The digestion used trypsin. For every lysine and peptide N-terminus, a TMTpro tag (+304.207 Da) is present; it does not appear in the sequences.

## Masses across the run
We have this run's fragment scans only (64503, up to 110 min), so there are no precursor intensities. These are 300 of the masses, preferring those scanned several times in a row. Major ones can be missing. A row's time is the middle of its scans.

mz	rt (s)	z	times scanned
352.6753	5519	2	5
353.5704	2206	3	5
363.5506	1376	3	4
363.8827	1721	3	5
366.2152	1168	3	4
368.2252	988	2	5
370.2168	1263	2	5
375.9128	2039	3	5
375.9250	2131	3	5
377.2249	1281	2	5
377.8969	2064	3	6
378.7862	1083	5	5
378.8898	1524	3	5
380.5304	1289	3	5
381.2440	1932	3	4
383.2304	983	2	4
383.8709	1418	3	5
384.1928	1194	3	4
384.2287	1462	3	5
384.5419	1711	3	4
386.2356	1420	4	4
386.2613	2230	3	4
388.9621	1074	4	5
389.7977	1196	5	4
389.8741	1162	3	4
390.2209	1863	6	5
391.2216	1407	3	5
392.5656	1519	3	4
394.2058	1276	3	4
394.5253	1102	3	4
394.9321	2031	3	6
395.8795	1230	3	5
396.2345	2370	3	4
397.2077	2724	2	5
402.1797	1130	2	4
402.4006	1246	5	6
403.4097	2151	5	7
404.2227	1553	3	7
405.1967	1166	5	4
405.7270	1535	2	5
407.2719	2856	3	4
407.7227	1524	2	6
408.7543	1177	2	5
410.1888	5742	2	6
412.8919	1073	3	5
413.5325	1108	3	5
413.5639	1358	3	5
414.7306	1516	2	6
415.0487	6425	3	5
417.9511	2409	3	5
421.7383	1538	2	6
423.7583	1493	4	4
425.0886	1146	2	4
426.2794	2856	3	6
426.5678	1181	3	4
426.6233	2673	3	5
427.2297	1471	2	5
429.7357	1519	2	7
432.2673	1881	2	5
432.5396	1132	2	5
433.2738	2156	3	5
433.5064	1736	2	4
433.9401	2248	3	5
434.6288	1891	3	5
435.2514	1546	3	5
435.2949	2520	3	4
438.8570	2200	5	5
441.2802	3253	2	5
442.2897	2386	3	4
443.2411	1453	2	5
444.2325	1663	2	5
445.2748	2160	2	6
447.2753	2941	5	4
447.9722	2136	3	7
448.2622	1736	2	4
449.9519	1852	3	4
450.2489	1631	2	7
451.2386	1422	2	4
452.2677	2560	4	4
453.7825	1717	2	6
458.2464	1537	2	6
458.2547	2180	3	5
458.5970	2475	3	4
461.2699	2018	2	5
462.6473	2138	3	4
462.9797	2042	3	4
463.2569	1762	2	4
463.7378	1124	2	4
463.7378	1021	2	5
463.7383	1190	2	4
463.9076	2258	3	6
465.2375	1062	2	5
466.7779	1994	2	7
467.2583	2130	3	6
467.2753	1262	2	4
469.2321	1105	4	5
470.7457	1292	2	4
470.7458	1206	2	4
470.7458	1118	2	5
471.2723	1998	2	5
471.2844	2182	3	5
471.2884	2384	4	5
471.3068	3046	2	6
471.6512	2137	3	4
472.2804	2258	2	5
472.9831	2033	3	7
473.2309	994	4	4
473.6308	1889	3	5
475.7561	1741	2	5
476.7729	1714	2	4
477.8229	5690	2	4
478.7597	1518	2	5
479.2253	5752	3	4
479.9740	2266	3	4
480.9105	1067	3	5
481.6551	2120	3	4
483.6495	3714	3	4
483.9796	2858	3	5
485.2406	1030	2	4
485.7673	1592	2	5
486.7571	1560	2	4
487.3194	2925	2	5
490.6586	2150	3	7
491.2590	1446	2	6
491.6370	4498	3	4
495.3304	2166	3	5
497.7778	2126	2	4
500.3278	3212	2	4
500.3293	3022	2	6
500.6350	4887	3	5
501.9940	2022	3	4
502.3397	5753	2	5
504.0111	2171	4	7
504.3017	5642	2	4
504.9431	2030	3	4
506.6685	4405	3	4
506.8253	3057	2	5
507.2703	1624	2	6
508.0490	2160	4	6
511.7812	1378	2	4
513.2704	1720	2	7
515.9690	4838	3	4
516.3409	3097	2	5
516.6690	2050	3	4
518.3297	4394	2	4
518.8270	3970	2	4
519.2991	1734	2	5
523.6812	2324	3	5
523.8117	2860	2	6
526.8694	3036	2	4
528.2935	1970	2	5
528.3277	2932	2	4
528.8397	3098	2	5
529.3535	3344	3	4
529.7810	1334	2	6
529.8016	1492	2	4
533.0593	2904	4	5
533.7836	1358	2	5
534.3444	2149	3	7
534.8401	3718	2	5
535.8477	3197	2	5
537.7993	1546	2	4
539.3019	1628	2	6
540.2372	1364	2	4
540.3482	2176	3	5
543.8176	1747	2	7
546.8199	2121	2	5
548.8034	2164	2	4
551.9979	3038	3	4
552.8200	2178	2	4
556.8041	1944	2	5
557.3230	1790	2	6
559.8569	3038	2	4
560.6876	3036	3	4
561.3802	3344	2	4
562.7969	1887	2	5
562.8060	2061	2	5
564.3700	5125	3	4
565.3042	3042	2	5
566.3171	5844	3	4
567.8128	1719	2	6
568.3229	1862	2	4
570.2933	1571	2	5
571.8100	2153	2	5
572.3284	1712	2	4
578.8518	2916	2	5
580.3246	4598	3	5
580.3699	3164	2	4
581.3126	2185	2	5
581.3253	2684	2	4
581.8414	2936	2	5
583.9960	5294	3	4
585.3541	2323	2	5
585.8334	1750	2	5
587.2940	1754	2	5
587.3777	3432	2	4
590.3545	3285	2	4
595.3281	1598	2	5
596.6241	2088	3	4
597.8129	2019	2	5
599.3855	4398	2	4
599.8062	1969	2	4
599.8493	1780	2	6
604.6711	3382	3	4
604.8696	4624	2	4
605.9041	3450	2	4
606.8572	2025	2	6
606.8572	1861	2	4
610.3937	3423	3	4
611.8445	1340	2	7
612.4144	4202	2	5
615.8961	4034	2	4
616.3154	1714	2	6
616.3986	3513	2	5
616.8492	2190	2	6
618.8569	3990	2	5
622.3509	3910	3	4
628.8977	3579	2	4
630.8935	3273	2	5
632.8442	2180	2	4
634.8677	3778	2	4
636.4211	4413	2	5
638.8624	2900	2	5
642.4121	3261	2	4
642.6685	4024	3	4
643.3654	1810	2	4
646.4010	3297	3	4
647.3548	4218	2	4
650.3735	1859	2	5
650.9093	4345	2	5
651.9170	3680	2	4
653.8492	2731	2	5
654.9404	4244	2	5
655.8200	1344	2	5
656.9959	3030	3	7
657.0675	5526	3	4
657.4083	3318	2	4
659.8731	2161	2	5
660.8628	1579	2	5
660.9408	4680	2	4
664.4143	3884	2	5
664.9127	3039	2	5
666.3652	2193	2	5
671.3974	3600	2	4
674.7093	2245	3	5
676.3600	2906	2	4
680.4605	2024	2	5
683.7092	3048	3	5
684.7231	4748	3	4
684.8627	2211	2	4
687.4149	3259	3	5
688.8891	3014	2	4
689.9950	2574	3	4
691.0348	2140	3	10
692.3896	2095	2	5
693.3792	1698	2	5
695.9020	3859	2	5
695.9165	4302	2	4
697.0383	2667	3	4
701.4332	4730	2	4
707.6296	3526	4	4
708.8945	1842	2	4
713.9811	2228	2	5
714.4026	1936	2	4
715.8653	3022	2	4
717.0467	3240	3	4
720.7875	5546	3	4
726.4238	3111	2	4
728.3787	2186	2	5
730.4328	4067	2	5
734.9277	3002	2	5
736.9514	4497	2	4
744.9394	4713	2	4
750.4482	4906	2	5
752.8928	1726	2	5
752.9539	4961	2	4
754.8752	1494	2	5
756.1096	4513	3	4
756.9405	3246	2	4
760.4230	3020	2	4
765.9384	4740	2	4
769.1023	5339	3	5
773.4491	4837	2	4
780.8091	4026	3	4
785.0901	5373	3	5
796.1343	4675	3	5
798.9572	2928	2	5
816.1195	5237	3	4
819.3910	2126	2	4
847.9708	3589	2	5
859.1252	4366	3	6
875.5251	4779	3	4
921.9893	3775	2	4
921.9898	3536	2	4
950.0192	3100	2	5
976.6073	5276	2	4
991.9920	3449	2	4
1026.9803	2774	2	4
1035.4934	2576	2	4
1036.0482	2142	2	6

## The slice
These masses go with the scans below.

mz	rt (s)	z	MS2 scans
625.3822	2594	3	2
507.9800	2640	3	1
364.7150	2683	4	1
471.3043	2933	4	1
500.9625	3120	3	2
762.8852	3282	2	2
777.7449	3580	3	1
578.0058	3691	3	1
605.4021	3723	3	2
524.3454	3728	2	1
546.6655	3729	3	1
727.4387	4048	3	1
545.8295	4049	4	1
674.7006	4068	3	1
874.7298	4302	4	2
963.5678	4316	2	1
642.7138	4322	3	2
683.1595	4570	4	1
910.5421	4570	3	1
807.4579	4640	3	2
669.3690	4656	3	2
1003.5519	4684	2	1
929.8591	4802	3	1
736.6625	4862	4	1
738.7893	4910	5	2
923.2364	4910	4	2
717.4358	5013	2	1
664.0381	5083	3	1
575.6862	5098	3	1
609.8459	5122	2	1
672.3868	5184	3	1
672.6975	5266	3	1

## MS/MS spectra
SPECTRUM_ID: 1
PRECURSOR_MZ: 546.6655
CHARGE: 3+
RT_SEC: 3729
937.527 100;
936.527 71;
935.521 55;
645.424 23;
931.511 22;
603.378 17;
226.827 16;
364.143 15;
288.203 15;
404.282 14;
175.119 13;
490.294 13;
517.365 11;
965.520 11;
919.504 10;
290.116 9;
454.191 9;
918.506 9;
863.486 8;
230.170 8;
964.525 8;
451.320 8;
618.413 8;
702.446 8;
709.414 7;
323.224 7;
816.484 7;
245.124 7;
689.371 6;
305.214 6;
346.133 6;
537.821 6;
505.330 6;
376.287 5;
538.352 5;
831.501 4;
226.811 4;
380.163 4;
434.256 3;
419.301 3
Interpretation: NALVNLGNSK [very strong, 99%]
Fragment matches: 451.320 y1; 538.352 y2; 709.414 y4; 490.294 b2; 603.378 b3; 702.446 b4; 816.484 b5; 305.214 intact tag

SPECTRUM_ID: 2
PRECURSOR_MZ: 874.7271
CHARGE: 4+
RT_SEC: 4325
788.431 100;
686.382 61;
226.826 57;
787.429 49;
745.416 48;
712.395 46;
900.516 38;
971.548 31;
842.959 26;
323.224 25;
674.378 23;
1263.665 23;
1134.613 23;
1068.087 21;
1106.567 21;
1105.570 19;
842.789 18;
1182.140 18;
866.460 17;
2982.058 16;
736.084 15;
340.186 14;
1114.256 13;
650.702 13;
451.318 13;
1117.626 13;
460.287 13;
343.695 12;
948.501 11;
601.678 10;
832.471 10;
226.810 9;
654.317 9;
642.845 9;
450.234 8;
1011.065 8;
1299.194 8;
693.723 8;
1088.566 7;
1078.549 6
Interpretation: no confident match

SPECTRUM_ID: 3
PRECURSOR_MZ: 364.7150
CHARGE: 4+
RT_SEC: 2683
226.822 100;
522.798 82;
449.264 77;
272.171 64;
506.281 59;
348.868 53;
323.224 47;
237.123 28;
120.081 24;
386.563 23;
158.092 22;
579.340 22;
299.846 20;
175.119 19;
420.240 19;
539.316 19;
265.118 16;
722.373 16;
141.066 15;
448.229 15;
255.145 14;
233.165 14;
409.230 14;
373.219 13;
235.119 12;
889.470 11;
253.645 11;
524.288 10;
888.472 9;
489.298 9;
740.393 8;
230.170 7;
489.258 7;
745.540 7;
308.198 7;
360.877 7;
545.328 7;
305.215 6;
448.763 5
Interpretation: NAIIFSPHPR [very strong, 99%]
Fragment matches: 175.119 y1; 272.171 y2; 409.230 y3; 506.281 y4; 253.645 y4^2+; 158.092 y1-17; 255.145 y2-17; 489.258 y4-17; 722.373 y6-18; 120.081 F immonium; 305.215 intact tag

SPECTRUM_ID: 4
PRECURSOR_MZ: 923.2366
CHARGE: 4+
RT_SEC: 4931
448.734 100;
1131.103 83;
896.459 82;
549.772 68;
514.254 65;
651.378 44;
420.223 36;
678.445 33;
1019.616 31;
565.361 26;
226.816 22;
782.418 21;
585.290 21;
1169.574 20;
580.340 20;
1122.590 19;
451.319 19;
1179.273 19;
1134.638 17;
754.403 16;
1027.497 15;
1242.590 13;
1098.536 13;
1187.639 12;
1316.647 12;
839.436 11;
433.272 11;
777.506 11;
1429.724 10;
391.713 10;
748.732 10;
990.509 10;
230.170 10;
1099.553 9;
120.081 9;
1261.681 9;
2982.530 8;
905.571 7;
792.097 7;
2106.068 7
Interpretation: GAFAMGGMAAFIPSKDEEHN[Deamidated]NQVLNK [strong, 95%]
Fragment matches: 451.319 y1; 565.361 y2; 678.445 y3; 777.506 y4; 905.571 y5; 1019.616 y6; 1134.638 y7; 1131.103 y14^2+; 754.403 y14^3+; 1187.639 y15^2+; 792.097 y15^3+; 433.272 b2; 580.340 b3; 651.378 b4; 782.418 b5; 839.436 b6; 896.459 b7; 1027.497 b8; 1098.536 b9; 1169.574 b10; 1316.647 b11; 1429.724 b12; 1122.590 y14-17^2+; 990.509 int PSKDEE; 120.081 F immonium

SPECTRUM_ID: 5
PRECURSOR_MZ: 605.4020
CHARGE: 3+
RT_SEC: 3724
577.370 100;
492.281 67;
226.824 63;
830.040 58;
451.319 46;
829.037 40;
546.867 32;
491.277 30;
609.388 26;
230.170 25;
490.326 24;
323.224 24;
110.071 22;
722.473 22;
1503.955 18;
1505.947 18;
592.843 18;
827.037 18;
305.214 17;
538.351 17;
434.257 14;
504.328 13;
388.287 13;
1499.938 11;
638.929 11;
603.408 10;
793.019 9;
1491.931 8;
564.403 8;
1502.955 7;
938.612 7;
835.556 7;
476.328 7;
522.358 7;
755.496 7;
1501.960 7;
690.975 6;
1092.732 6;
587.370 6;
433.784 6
Interpretation: EKLIIASK [very strong, 99%]
Fragment matches: 451.319 y1; 538.351 y2; 609.388 y3; 722.473 y4; 835.556 y5; 690.975 y7^2+; 434.257 b1; 433.784 b2^2+; 490.326 b3^2+; 1092.732 b4; 546.867 b4^2+; 603.408 b5^2+; 638.929 b6^2+; 305.214 intact tag

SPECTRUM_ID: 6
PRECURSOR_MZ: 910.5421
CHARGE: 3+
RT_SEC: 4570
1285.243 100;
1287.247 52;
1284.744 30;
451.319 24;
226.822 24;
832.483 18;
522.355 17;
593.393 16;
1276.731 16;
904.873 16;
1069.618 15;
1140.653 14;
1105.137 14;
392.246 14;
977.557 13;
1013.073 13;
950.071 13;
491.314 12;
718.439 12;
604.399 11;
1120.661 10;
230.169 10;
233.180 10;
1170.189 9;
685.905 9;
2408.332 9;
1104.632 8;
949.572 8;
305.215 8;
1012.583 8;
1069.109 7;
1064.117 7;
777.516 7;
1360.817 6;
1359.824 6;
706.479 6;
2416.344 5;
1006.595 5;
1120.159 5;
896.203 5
Interpretation: SVLNNPSVVRPVTVGEALAAK [very strong, 99%]
Fragment matches: 451.319 y1; 522.355 y2; 593.393 y3; 706.479 y4; 777.516 y5; 1359.824 y11; 949.572 y16^2+; 1006.595 y17^2+; 1120.159 y19^2+; 392.246 b1; 491.314 b2; 604.399 b3; 718.439 b4; 832.483 b5; 685.905 b10^2+; 1012.583 b17^2+; 1069.109 b18^2+; 1104.632 b19^2+; 904.873 parent-17^3+; 305.215 intact tag; 950.071 y16^2+ isotope; 1069.618 b18^2+ isotope; 1105.137 b19^2+ isotope; 1120.661 y19^2+ isotope; 1360.817 y11 isotope

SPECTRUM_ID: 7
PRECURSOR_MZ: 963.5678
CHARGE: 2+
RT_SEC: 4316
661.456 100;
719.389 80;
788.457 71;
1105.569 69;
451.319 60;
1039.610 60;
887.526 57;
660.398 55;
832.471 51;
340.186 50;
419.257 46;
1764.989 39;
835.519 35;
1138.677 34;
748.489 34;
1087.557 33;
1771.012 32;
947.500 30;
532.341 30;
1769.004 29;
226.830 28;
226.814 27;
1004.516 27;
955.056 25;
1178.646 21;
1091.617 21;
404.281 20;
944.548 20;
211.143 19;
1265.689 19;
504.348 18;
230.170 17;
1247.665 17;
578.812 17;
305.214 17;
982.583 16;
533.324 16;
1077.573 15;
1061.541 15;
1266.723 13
Interpretation: NLQQVGFSSPLK [very strong, 99%]
Fragment matches: 451.319 y1; 661.456 y3; 748.489 y4; 835.519 y5; 982.583 y6; 1039.610 y7; 1138.677 y8; 419.257 b1; 532.341 b2; 660.398 b3; 788.457 b4; 887.526 b5; 944.548 b6; 1091.617 b7; 1178.646 b8; 1265.689 b9; 1247.665 b9-18; 504.348 a2; 955.056 parent-17^2+; 211.143 int PL; 305.214 intact tag

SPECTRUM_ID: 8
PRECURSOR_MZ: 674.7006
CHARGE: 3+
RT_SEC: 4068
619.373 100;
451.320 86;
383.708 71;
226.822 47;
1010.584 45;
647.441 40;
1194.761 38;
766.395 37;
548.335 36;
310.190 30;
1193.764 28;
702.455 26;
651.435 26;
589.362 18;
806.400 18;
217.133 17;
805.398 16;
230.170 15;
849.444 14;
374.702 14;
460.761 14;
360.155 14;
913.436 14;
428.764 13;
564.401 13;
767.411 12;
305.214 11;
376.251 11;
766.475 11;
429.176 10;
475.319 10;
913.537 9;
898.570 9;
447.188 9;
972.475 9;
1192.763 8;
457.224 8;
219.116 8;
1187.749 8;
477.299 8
Interpretation: ATAAM[Oxidation]M[Oxidation]VPFDSIK [very strong, 99%]
Fragment matches: 451.320 y1; 564.401 y2; 651.435 y3; 913.537 y5; 1010.584 y6; 376.251 b1; 477.299 b2; 548.335 b3; 619.373 b4; 913.436 b6; 849.444 b6-64; 360.155 int PFD; 447.188 int PFDS; 305.214 intact tag

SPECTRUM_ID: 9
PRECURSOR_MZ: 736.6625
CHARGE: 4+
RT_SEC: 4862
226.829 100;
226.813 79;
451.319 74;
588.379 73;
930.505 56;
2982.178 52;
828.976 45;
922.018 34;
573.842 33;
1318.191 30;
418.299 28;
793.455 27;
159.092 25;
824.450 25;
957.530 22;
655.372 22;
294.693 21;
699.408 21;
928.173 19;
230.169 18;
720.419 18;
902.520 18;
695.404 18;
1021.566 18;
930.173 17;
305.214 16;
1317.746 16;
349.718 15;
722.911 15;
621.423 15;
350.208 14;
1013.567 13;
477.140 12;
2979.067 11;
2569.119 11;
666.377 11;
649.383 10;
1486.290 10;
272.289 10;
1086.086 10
Interpretation: IYNEISKEAWAQWQHK [very strong, 99%]
Fragment matches: 451.319 y1; 588.379 y2; 294.693 y2^2+; 902.520 y4; 418.299 b1; 695.404 b3; 824.450 b4; 793.455 b8^2+; 828.976 b9^2+; 922.018 b10^2+; 957.530 b11^2+; 1021.566 b12^2+; 699.408 y3-17; 350.208 y3-17^2+; 720.419 b7-17^2+; 649.383 int SKE; 159.092 W immonium; 305.214 intact tag

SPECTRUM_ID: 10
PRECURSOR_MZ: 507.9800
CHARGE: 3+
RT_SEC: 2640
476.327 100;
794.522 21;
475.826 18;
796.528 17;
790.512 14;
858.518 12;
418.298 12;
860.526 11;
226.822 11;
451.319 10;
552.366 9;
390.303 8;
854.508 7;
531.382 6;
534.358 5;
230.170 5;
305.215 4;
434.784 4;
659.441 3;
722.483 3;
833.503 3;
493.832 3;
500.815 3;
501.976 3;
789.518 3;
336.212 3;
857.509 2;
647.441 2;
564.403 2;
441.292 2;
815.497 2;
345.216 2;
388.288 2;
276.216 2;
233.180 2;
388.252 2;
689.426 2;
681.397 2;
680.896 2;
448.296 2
Interpretation: LIQSSHTK [very strong, 99%]
Fragment matches: 451.319 y1; 552.366 y2; 689.426 y3; 345.216 y3^2+; 418.298 b1; 531.382 b2; 659.441 b3; 833.503 b5; 534.358 y2-18; 336.212 y3-18^2+; 815.497 b5-18; 390.303 a1; 501.976 parent-18^3+; 305.215 intact tag

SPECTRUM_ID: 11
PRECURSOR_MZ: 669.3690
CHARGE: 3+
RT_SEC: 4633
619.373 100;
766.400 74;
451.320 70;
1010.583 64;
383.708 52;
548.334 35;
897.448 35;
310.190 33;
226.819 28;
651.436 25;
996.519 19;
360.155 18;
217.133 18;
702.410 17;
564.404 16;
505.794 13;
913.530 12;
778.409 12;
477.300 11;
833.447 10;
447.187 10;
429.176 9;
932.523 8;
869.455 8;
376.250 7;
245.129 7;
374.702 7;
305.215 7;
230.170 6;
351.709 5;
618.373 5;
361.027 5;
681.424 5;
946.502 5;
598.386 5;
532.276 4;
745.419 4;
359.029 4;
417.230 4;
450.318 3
Against scan 8, this peptide measures about 15.99 Da lighter. Recurring here: that scan's b2, b3, b4, y1, y2, y3, y5 and y6. Moved by the same mass: scan 8's b6 to 897.448.
Interpretation: ATAAM[Oxidation]MVPFDSIK [very strong, 99%]
Fragment matches: 451.320 y1; 564.404 y2; 651.436 y3; 913.530 y5; 1010.583 y6; 505.794 y6^2+; 376.250 b1; 477.300 b2; 548.334 b3; 619.373 b4; 897.448 b6; 996.519 b7; 702.410 b5-64; 833.447 b6-64; 932.523 b7-64; 869.455 a6; 217.133 int PF-28; 245.129 int PF; 360.155 int PFD; 447.187 int PFDS; 305.215 intact tag

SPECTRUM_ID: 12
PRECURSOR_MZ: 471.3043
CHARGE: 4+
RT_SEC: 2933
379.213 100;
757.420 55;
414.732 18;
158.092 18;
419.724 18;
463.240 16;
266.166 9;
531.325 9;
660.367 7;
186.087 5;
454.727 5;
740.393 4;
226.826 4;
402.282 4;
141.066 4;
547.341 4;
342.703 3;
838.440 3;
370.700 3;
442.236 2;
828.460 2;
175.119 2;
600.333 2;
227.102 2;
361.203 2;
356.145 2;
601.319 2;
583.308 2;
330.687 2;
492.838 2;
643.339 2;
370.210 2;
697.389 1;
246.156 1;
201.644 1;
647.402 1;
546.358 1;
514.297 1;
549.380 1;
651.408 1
Interpretation: IEHTLTKK [strong, 90%]
Fragment matches: 492.838 y3^2+; 549.380 y4^2+; 547.341 b2; 342.703 b3^2+

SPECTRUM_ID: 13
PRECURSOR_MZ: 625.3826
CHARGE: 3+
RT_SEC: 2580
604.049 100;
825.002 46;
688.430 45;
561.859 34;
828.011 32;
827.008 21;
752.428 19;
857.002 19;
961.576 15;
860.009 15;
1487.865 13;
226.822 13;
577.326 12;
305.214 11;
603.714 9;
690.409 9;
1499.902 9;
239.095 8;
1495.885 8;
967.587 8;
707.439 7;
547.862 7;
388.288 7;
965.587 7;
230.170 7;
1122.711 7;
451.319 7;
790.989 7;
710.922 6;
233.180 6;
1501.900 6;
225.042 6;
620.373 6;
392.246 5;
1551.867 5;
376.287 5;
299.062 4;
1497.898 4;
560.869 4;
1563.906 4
Interpretation: SGQLKPGM[Oxidation]K [very strong, 99%]
Fragment matches: 451.319 y1; 752.428 y4; 392.246 b1; 577.326 b3; 690.409 b4; 1122.711 b5; 561.859 b5^2+; 688.430 y4-64; 604.049 parent-64^3+; 305.214 intact tag

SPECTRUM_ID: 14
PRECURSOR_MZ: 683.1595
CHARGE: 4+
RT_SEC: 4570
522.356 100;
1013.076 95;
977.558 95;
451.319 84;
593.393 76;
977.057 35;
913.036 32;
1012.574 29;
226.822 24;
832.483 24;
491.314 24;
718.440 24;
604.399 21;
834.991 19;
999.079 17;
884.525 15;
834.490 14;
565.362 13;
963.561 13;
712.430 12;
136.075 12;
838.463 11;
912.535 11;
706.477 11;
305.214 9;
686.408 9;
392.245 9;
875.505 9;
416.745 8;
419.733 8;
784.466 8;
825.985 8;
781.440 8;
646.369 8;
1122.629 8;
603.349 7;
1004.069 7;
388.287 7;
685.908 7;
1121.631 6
The same neutral mass as scan 6, in a different charge state and at about the same time. The peaks in common include that scan's b4, b5, b10^2+, b17^2+, y1, y2, y3 and y4.
Interpretation: SVLNNPSVVRPVTVGEALAAK [very strong, 99%]
Fragment matches: 451.319 y1; 522.356 y2; 593.393 y3; 706.477 y4; 392.245 b1; 491.314 b2; 604.399 b3; 718.440 b4; 832.483 b5; 685.908 b10^2+; 834.490 b13^2+; 912.535 b15^2+; 977.057 b16^2+; 1012.574 b17^2+; 825.985 b13-17^2+; 875.505 b14-17^2+; 1004.069 b17-17^2+; 305.214 intact tag; 686.408 b10^2+ isotope; 834.991 b13^2+ isotope

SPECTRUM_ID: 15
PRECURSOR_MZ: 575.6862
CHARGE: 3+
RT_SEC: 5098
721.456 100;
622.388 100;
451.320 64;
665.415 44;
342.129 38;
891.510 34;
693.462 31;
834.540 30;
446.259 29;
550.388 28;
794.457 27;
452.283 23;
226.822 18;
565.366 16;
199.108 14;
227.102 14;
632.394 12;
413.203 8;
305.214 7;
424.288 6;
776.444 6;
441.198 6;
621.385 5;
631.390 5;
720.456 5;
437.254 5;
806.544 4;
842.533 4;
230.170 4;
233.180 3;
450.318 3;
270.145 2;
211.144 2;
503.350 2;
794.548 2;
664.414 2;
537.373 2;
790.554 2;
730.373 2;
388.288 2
Interpretation: FLGVLPEDVK [very strong, 99%]
Fragment matches: 451.320 y1; 550.388 y2; 665.415 y3; 794.457 y4; 891.510 y5; 446.259 y5^2+; 452.283 b1; 565.366 b2; 622.388 b3; 721.456 b4; 834.540 b5; 776.444 y4-18; 437.254 y5-18^2+; 424.288 a1; 537.373 a2; 693.462 a4; 806.544 a5; 199.108 int PE-28; 211.144 int LP; 227.102 int PE; 342.129 int PED; 441.198 int PEDV; 305.214 intact tag

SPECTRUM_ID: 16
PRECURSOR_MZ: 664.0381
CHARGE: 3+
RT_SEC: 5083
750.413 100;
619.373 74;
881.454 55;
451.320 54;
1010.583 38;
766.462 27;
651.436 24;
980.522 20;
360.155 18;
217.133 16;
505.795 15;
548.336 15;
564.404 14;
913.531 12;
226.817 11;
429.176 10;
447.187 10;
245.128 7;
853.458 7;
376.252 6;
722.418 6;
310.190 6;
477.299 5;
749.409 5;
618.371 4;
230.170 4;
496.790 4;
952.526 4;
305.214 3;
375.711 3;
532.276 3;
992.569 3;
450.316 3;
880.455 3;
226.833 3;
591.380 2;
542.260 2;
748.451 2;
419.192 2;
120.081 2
Compared with scan 11, the neutral mass is about 15.99 Da lighter. The peaks in common include that scan's b3, b4, y1, y2, y3, y5, y6 and y6^2+. Moved by the same mass: that scan's b6 to 881.454, b7 to 980.522.
Interpretation: ATAAMMVPFDSIK [very strong, 99%]
Fragment matches: 451.320 y1; 564.404 y2; 651.436 y3; 766.462 y4; 913.531 y5; 1010.583 y6; 505.795 y6^2+; 376.252 b1; 477.299 b2; 548.336 b3; 619.373 b4; 750.413 b5; 881.454 b6; 980.522 b7; 748.451 y4-18; 992.569 y6-18; 496.790 y6-18^2+; 591.380 a4; 722.418 a5; 853.458 a6; 952.526 a7; 217.133 int PF-28; 245.128 int PF; 360.155 int PFD; 447.187 int PFDS; 120.081 F immonium; 305.214 intact tag

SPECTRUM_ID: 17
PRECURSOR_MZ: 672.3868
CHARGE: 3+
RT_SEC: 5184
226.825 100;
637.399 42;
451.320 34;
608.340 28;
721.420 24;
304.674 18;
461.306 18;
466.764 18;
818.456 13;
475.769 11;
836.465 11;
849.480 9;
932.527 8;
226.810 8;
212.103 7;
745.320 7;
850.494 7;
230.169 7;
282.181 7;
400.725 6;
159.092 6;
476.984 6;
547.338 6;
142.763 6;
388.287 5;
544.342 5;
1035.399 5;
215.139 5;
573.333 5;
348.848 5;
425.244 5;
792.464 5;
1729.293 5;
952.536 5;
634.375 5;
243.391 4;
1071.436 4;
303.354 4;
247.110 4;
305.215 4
Interpretation: GVM[Oxidation]LQTLDSLWK [very strong, 99%]
Fragment matches: 451.320 y1; 637.399 y2; 952.536 y5; 461.306 b2; 608.340 b3; 721.420 b4; 849.480 b5; 818.456 y11-18^2+; 544.342 b3-64; 932.527 b6-18; 159.092 W immonium; 305.215 intact tag

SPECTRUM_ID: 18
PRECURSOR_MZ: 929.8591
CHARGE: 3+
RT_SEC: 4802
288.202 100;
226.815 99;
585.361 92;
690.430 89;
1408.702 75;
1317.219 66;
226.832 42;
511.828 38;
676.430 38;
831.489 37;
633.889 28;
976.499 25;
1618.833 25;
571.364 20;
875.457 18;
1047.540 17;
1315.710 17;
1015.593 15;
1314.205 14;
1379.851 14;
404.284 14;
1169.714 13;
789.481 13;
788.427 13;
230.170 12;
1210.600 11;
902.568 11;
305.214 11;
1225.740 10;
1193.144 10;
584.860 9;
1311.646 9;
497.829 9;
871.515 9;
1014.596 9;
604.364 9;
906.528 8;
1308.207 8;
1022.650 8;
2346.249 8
Interpretation: VGKEFPLPTYATSGSAGLDLR [very strong, 99%]
Fragment matches: 288.202 y2; 788.427 y8; 875.457 y9; 976.499 y10; 1047.540 y11; 1210.600 y12; 1311.646 y13; 1408.702 y14; 1618.833 y16; 404.284 b1; 1022.650 b4; 511.828 b4^2+; 1169.714 b5; 585.361 b5^2+; 633.889 b6^2+; 1379.851 b7; 690.430 b7^2+; 789.481 b9^2+; 906.528 b11^2+; 305.214 intact tag

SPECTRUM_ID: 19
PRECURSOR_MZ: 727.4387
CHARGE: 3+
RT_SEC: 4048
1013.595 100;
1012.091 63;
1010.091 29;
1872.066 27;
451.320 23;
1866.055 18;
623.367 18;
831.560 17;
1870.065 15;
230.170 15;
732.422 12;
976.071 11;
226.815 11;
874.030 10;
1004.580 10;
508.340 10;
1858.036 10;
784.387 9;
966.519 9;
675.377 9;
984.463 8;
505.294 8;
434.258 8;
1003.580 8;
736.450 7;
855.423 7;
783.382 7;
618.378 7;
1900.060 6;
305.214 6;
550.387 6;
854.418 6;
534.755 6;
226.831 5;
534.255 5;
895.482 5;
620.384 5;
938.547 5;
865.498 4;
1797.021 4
Interpretation: EALNYAINRPALVK [very strong, 99%]
Fragment matches: 451.320 y1; 550.387 y2; 831.560 y5; 874.030 y13^2+; 434.258 b1; 505.294 b2; 618.378 b3; 732.422 b4; 895.482 b5; 966.519 b6; 675.377 b9^2+; 865.498 b13^2+; 305.214 intact tag

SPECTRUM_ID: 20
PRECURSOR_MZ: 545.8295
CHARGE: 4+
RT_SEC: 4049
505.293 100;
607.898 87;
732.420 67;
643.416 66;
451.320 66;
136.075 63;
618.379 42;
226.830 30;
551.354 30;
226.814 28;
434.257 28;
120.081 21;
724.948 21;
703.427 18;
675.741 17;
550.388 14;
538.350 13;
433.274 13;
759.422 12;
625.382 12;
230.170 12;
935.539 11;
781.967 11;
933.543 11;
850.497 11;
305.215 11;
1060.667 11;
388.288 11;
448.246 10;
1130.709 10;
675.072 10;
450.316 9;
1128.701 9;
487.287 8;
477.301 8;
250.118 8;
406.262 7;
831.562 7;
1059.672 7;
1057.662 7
The same neutral mass as scan 19, in a different charge state and at about the same time. Recurring here: that scan's b1, b2, b3, b4, y1, y2 and y5.
Interpretation: EALNYAINRPALVK [very strong, 99%]
Fragment matches: 451.320 y1; 550.388 y2; 831.562 y5; 551.354 y7^2+; 607.898 y8^2+; 643.416 y9^2+; 724.948 y10^2+; 781.967 y11^2+; 434.257 b1; 505.293 b2; 618.379 b3; 732.420 b4; 759.422 b11^2+; 487.287 b2-18; 406.262 a1; 477.301 a2; 136.075 Y immonium; 305.215 intact tag

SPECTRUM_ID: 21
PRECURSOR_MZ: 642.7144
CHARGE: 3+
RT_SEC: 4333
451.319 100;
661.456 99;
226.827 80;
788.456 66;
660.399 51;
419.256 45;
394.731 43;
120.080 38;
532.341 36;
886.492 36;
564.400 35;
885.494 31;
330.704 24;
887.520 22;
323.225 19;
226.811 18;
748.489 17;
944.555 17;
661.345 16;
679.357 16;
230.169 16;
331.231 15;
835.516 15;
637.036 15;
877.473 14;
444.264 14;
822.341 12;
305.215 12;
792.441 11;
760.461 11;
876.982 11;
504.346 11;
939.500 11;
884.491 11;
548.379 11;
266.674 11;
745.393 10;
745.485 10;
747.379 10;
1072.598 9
The same neutral mass as scan 7, in a different charge state and at about the same time. Shared peaks include that scan's b3, b4, b5, b6, y1, y3, y4 and y5.
Interpretation: NLQQVGFSSPLK [very strong, 99%]
Fragment matches: 451.319 y1; 564.400 y2; 661.456 y3; 331.231 y3^2+; 748.489 y4; 835.516 y5; 419.256 b1; 532.341 b2; 660.399 b3; 788.456 b4; 887.520 b5; 944.555 b6; 504.346 a2; 760.461 a4; 637.036 parent-17^3+; 120.080 F immonium; 305.215 intact tag

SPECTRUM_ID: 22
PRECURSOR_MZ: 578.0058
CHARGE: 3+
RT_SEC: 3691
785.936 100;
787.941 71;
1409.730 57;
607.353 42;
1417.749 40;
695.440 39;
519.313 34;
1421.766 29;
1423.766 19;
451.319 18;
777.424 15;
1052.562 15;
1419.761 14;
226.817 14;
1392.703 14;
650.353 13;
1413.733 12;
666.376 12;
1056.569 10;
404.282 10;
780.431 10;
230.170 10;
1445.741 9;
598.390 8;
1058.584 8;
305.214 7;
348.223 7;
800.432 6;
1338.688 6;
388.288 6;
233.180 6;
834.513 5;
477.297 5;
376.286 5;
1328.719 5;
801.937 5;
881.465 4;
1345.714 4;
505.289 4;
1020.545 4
Interpretation: VDFSQRPFK [very strong, 99%]
Fragment matches: 451.319 y1; 598.390 y2; 695.440 y3; 348.223 y3^2+; 607.353 y7^2+; 1328.719 y8; 404.282 b1; 519.313 b2; 666.376 b3; 881.465 b5; 834.513 y4-17; 1020.545 b6-17; 376.286 a1; 305.214 intact tag

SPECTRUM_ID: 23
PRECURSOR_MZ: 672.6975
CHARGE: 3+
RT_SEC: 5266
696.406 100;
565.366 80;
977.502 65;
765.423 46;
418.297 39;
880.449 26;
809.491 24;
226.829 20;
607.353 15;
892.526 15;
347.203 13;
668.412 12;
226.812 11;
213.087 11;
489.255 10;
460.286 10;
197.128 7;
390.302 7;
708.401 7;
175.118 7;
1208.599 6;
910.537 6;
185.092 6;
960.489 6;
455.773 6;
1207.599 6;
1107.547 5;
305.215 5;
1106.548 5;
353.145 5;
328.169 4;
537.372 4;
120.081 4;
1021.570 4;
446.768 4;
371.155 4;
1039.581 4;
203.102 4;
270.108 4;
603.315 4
Interpretation: IFMITEPDGTFITAR [very strong, 99%]
Fragment matches: 175.118 y1; 347.203 y3; 460.286 y4; 607.353 y5; 708.401 y6; 765.423 y7; 880.449 y8; 977.502 y9; 489.255 y9^2+; 1106.548 y10; 1207.599 y11; 418.297 b1; 565.366 b2; 696.406 b3; 809.491 b4; 910.537 b5; 1039.581 b6; 892.526 b5-18; 1021.570 b6-18; 390.302 a1; 537.372 a2; 668.412 a3; 185.092 int PD-28; 213.087 int PD; 270.108 int PDG; 371.155 int PDGT; 120.081 F immonium; 305.215 intact tag; 1107.547 y10 isotope; 1208.599 y11 isotope

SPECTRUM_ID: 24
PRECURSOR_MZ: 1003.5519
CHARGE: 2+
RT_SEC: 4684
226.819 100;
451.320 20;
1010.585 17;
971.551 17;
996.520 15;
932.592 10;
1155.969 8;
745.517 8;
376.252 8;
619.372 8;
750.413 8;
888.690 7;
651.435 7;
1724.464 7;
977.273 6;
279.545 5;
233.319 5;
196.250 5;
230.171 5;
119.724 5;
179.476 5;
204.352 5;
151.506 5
Same neutral mass as scan 11, at another charge. A modification may sit on another residue here, which would move the fragments between the two sites. The peaks in common include that scan's b1, b4, b7, y1, y3 and y6.
Interpretation: ATAAMM[Oxidation]VPFDSIK [strong, 95%]
Fragment matches: 451.320 y1; 651.435 y3; 1010.585 y6; 376.252 b1; 619.372 b4; 750.413 b5; 996.520 b7; 971.551 parent-64^2+

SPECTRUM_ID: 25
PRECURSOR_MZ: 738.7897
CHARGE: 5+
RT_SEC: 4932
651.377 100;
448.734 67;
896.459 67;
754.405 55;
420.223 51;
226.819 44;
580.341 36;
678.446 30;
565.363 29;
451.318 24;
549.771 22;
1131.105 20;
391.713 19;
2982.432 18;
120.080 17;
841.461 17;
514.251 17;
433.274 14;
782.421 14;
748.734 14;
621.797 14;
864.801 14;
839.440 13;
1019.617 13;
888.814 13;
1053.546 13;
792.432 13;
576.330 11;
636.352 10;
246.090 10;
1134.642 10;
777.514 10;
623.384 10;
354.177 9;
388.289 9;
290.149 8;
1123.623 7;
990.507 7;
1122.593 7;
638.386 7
Same neutral mass as scan 4, in a different charge state and at about the same time. The peaks in common include that scan's y1, y2, y3, y4, y6, y7, y14^2+ and y14^3+.
Interpretation: GAFAMGGMAAFIPSKDEEHN[Deamidated]NQVLNK [strong, 95%]
Fragment matches: 451.318 y1; 565.363 y2; 678.446 y3; 777.514 y4; 1019.617 y6; 1134.642 y7; 636.352 y8^2+; 1131.105 y14^2+; 754.405 y14^3+; 864.801 y17^3+; 433.274 b2; 580.341 b3; 651.377 b4; 782.421 b5; 839.440 b6; 896.459 b7; 1122.593 y14-17^2+; 623.384 a4; 246.090 int MGG; 290.149 int AFA; 990.507 int PSKDEE; 120.080 F immonium

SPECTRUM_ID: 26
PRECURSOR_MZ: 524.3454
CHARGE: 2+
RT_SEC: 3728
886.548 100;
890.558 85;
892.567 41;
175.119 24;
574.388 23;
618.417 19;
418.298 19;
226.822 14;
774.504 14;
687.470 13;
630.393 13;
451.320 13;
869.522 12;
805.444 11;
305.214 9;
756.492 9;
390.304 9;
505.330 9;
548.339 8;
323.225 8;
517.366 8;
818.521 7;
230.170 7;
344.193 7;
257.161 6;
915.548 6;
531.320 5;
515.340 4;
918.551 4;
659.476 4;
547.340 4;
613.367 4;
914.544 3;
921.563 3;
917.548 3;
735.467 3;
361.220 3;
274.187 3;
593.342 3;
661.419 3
Interpretation: IVGISVR [very strong, 99%]
Fragment matches: 175.119 y1; 274.187 y2; 361.220 y3; 531.320 y5; 630.393 y6; 418.298 b1; 517.366 b2; 574.388 b3; 687.470 b4; 774.504 b5; 257.161 y2-17; 344.193 y3-17; 613.367 y6-17; 756.492 b5-18; 390.304 a1; 659.476 a4; 515.340 parent-18^2+; 305.214 intact tag

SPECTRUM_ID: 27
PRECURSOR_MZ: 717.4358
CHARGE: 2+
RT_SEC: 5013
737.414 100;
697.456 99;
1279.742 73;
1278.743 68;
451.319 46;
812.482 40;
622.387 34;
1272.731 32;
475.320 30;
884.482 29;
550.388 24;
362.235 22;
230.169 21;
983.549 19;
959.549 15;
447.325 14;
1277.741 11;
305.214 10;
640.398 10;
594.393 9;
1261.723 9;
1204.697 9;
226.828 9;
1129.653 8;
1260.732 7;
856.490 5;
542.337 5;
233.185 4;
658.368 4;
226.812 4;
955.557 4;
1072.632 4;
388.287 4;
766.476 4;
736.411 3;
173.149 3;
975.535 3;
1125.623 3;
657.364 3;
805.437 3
Interpretation: GLFN[Deamidated]FVK [very strong, 99%]
Fragment matches: 451.319 y1; 550.388 y2; 697.456 y3; 812.482 y4; 959.549 y5; 1072.632 y6; 362.235 b1; 475.320 b2; 622.387 b3; 737.414 b4; 884.482 b5; 983.549 b6; 447.325 a2; 594.393 a3; 856.490 a5; 955.557 a6; 305.214 intact tag

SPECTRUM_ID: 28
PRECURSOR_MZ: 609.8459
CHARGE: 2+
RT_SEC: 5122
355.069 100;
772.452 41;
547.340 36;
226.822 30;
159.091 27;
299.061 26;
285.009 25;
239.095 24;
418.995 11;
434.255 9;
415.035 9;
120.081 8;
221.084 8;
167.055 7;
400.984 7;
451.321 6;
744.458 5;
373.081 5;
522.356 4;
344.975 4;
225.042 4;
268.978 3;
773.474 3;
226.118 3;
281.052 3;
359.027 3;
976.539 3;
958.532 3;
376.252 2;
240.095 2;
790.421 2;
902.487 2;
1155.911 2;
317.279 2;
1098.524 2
Interpretation: no reliable match

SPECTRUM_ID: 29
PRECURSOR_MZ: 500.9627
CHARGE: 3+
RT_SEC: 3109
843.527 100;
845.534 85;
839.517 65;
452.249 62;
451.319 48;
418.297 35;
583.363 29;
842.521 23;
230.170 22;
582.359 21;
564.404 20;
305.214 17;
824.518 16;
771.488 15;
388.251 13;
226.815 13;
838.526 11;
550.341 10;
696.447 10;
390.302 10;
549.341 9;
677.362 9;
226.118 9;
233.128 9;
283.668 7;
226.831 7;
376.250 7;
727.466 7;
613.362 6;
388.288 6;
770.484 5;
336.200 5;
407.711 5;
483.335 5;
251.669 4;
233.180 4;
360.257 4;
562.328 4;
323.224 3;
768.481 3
Interpretation: M[Oxidation]PQPYIK [very strong, 99%]
Fragment matches: 451.319 y1; 564.404 y2; 727.466 y3; 824.518 y4; 452.249 b1; 677.362 b3; 613.362 b3-64; 305.214 intact tag

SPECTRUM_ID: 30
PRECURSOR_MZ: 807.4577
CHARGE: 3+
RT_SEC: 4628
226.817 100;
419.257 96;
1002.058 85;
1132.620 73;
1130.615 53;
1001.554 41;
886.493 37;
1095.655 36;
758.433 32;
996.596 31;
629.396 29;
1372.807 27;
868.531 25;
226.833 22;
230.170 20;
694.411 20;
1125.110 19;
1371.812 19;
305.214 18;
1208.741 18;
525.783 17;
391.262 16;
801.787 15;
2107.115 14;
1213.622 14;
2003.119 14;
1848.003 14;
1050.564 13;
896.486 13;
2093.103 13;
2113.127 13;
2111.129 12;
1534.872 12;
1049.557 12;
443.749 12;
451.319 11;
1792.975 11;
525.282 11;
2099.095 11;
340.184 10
Interpretation: NPLEQYYLVQGGFKR [very strong, 99%]
Fragment matches: 868.531 y5; 996.596 y6; 1095.655 y7; 1208.741 y8; 1371.812 y9; 1534.872 y10; 896.486 y12^2+; 1001.554 y14^2+; 419.257 b1; 629.396 b3; 758.433 b4; 886.493 b5; 1049.557 b6; 391.262 a1; 801.787 parent-17^3+; 340.184 int PLE; 305.214 intact tag; 1002.058 y14^2+ isotope; 1050.564 b6 isotope; 1372.807 y9 isotope

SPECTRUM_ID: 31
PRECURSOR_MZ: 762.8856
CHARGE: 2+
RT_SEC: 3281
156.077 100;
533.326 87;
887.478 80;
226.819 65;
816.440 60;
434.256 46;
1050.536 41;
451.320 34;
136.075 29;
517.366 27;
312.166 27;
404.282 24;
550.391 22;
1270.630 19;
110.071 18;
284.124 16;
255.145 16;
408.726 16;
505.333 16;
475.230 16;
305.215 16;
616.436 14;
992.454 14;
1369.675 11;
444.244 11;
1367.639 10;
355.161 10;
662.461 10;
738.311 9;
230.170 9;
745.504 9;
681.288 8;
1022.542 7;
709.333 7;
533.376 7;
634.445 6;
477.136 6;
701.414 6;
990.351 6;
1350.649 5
Interpretation: EVPADAYYGVH [very strong, 99%]
Fragment matches: 156.077 y1; 255.145 y2; 312.166 y3; 475.230 y4; 709.333 y6; 992.454 y9; 434.256 b1; 533.326 b2; 701.414 b4; 816.440 b5; 887.478 b6; 1050.536 b7; 1270.630 b9; 505.333 a2; 1022.542 a7; 284.124 int PAD; 355.161 int PADA; 681.288 int PADAYY; 110.071 H immonium; 136.075 Y immonium; 305.215 intact tag

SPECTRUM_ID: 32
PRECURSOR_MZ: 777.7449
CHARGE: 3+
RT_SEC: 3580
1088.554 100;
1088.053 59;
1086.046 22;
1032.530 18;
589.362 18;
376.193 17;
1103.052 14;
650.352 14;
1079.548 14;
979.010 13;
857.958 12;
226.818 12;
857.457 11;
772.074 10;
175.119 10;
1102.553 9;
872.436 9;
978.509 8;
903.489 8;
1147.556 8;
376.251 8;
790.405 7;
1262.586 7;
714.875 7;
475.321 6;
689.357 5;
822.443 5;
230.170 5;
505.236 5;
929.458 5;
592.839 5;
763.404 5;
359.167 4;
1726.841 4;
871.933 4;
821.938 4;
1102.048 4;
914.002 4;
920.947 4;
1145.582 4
Interpretation: AVNPNIRDDELTAIESNR [very strong, 99%]
Fragment matches: 175.119 y1; 376.193 y3; 505.236 y4; 689.357 y6; 790.405 y7; 903.489 y8; 1032.530 y9; 1147.556 y10; 1262.586 y11; 871.933 y15^2+; 376.251 b1; 475.321 b2; 589.362 b3; 592.839 b8^2+; 650.352 b9^2+; 714.875 b10^2+; 821.938 b12^2+; 857.457 b13^2+; 914.002 b14^2+; 359.167 y3-17; 772.074 parent-17^3+; 822.443 b12^2+ isotope; 857.958 b13^2+ isotope; 872.436 y15^2+ isotope

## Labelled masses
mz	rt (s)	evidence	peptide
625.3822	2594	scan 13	SGQLKPGM[Oxidation]K
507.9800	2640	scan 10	LIQSSHTK
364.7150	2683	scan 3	NAIIFSPHPR
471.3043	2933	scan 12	IEHTLTKK
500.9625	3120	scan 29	M[Oxidation]PQPYIK
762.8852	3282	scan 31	EVPADAYYGVH
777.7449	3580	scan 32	AVNPNIRDDELTAIESNR
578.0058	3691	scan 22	VDFSQRPFK
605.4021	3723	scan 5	EKLIIASK
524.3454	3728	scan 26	IVGISVR
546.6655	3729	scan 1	NALVNLGNSK
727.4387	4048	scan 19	EALNYAINRPALVK
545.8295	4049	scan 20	EALNYAINRPALVK
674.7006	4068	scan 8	ATAAM[Oxidation]M[Oxidation]VPFDSIK
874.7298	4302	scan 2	no label
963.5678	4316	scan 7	NLQQVGFSSPLK
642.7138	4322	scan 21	NLQQVGFSSPLK
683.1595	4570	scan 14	SVLNNPSVVRPVTVGEALAAK
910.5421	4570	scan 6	SVLNNPSVVRPVTVGEALAAK
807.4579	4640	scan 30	NPLEQYYLVQGGFKR
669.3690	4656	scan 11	ATAAM[Oxidation]MVPFDSIK
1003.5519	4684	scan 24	ATAAMM[Oxidation]VPFDSIK
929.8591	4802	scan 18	VGKEFPLPTYATSGSAGLDLR
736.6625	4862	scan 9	IYNEISKEAWAQWQHK
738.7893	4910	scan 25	GAFAMGGMAAFIPSKDEEHN[Deamidated]NQVLNK
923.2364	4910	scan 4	GAFAMGGMAAFIPSKDEEHN[Deamidated]NQVLNK
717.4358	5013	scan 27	GLFN[Deamidated]FVK
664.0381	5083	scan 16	ATAAMMVPFDSIK
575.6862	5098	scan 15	FLGVLPEDVK
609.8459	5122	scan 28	no label
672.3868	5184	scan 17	GVM[Oxidation]LQTLDSLWK
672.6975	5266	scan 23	IFMITEPDGTFITAR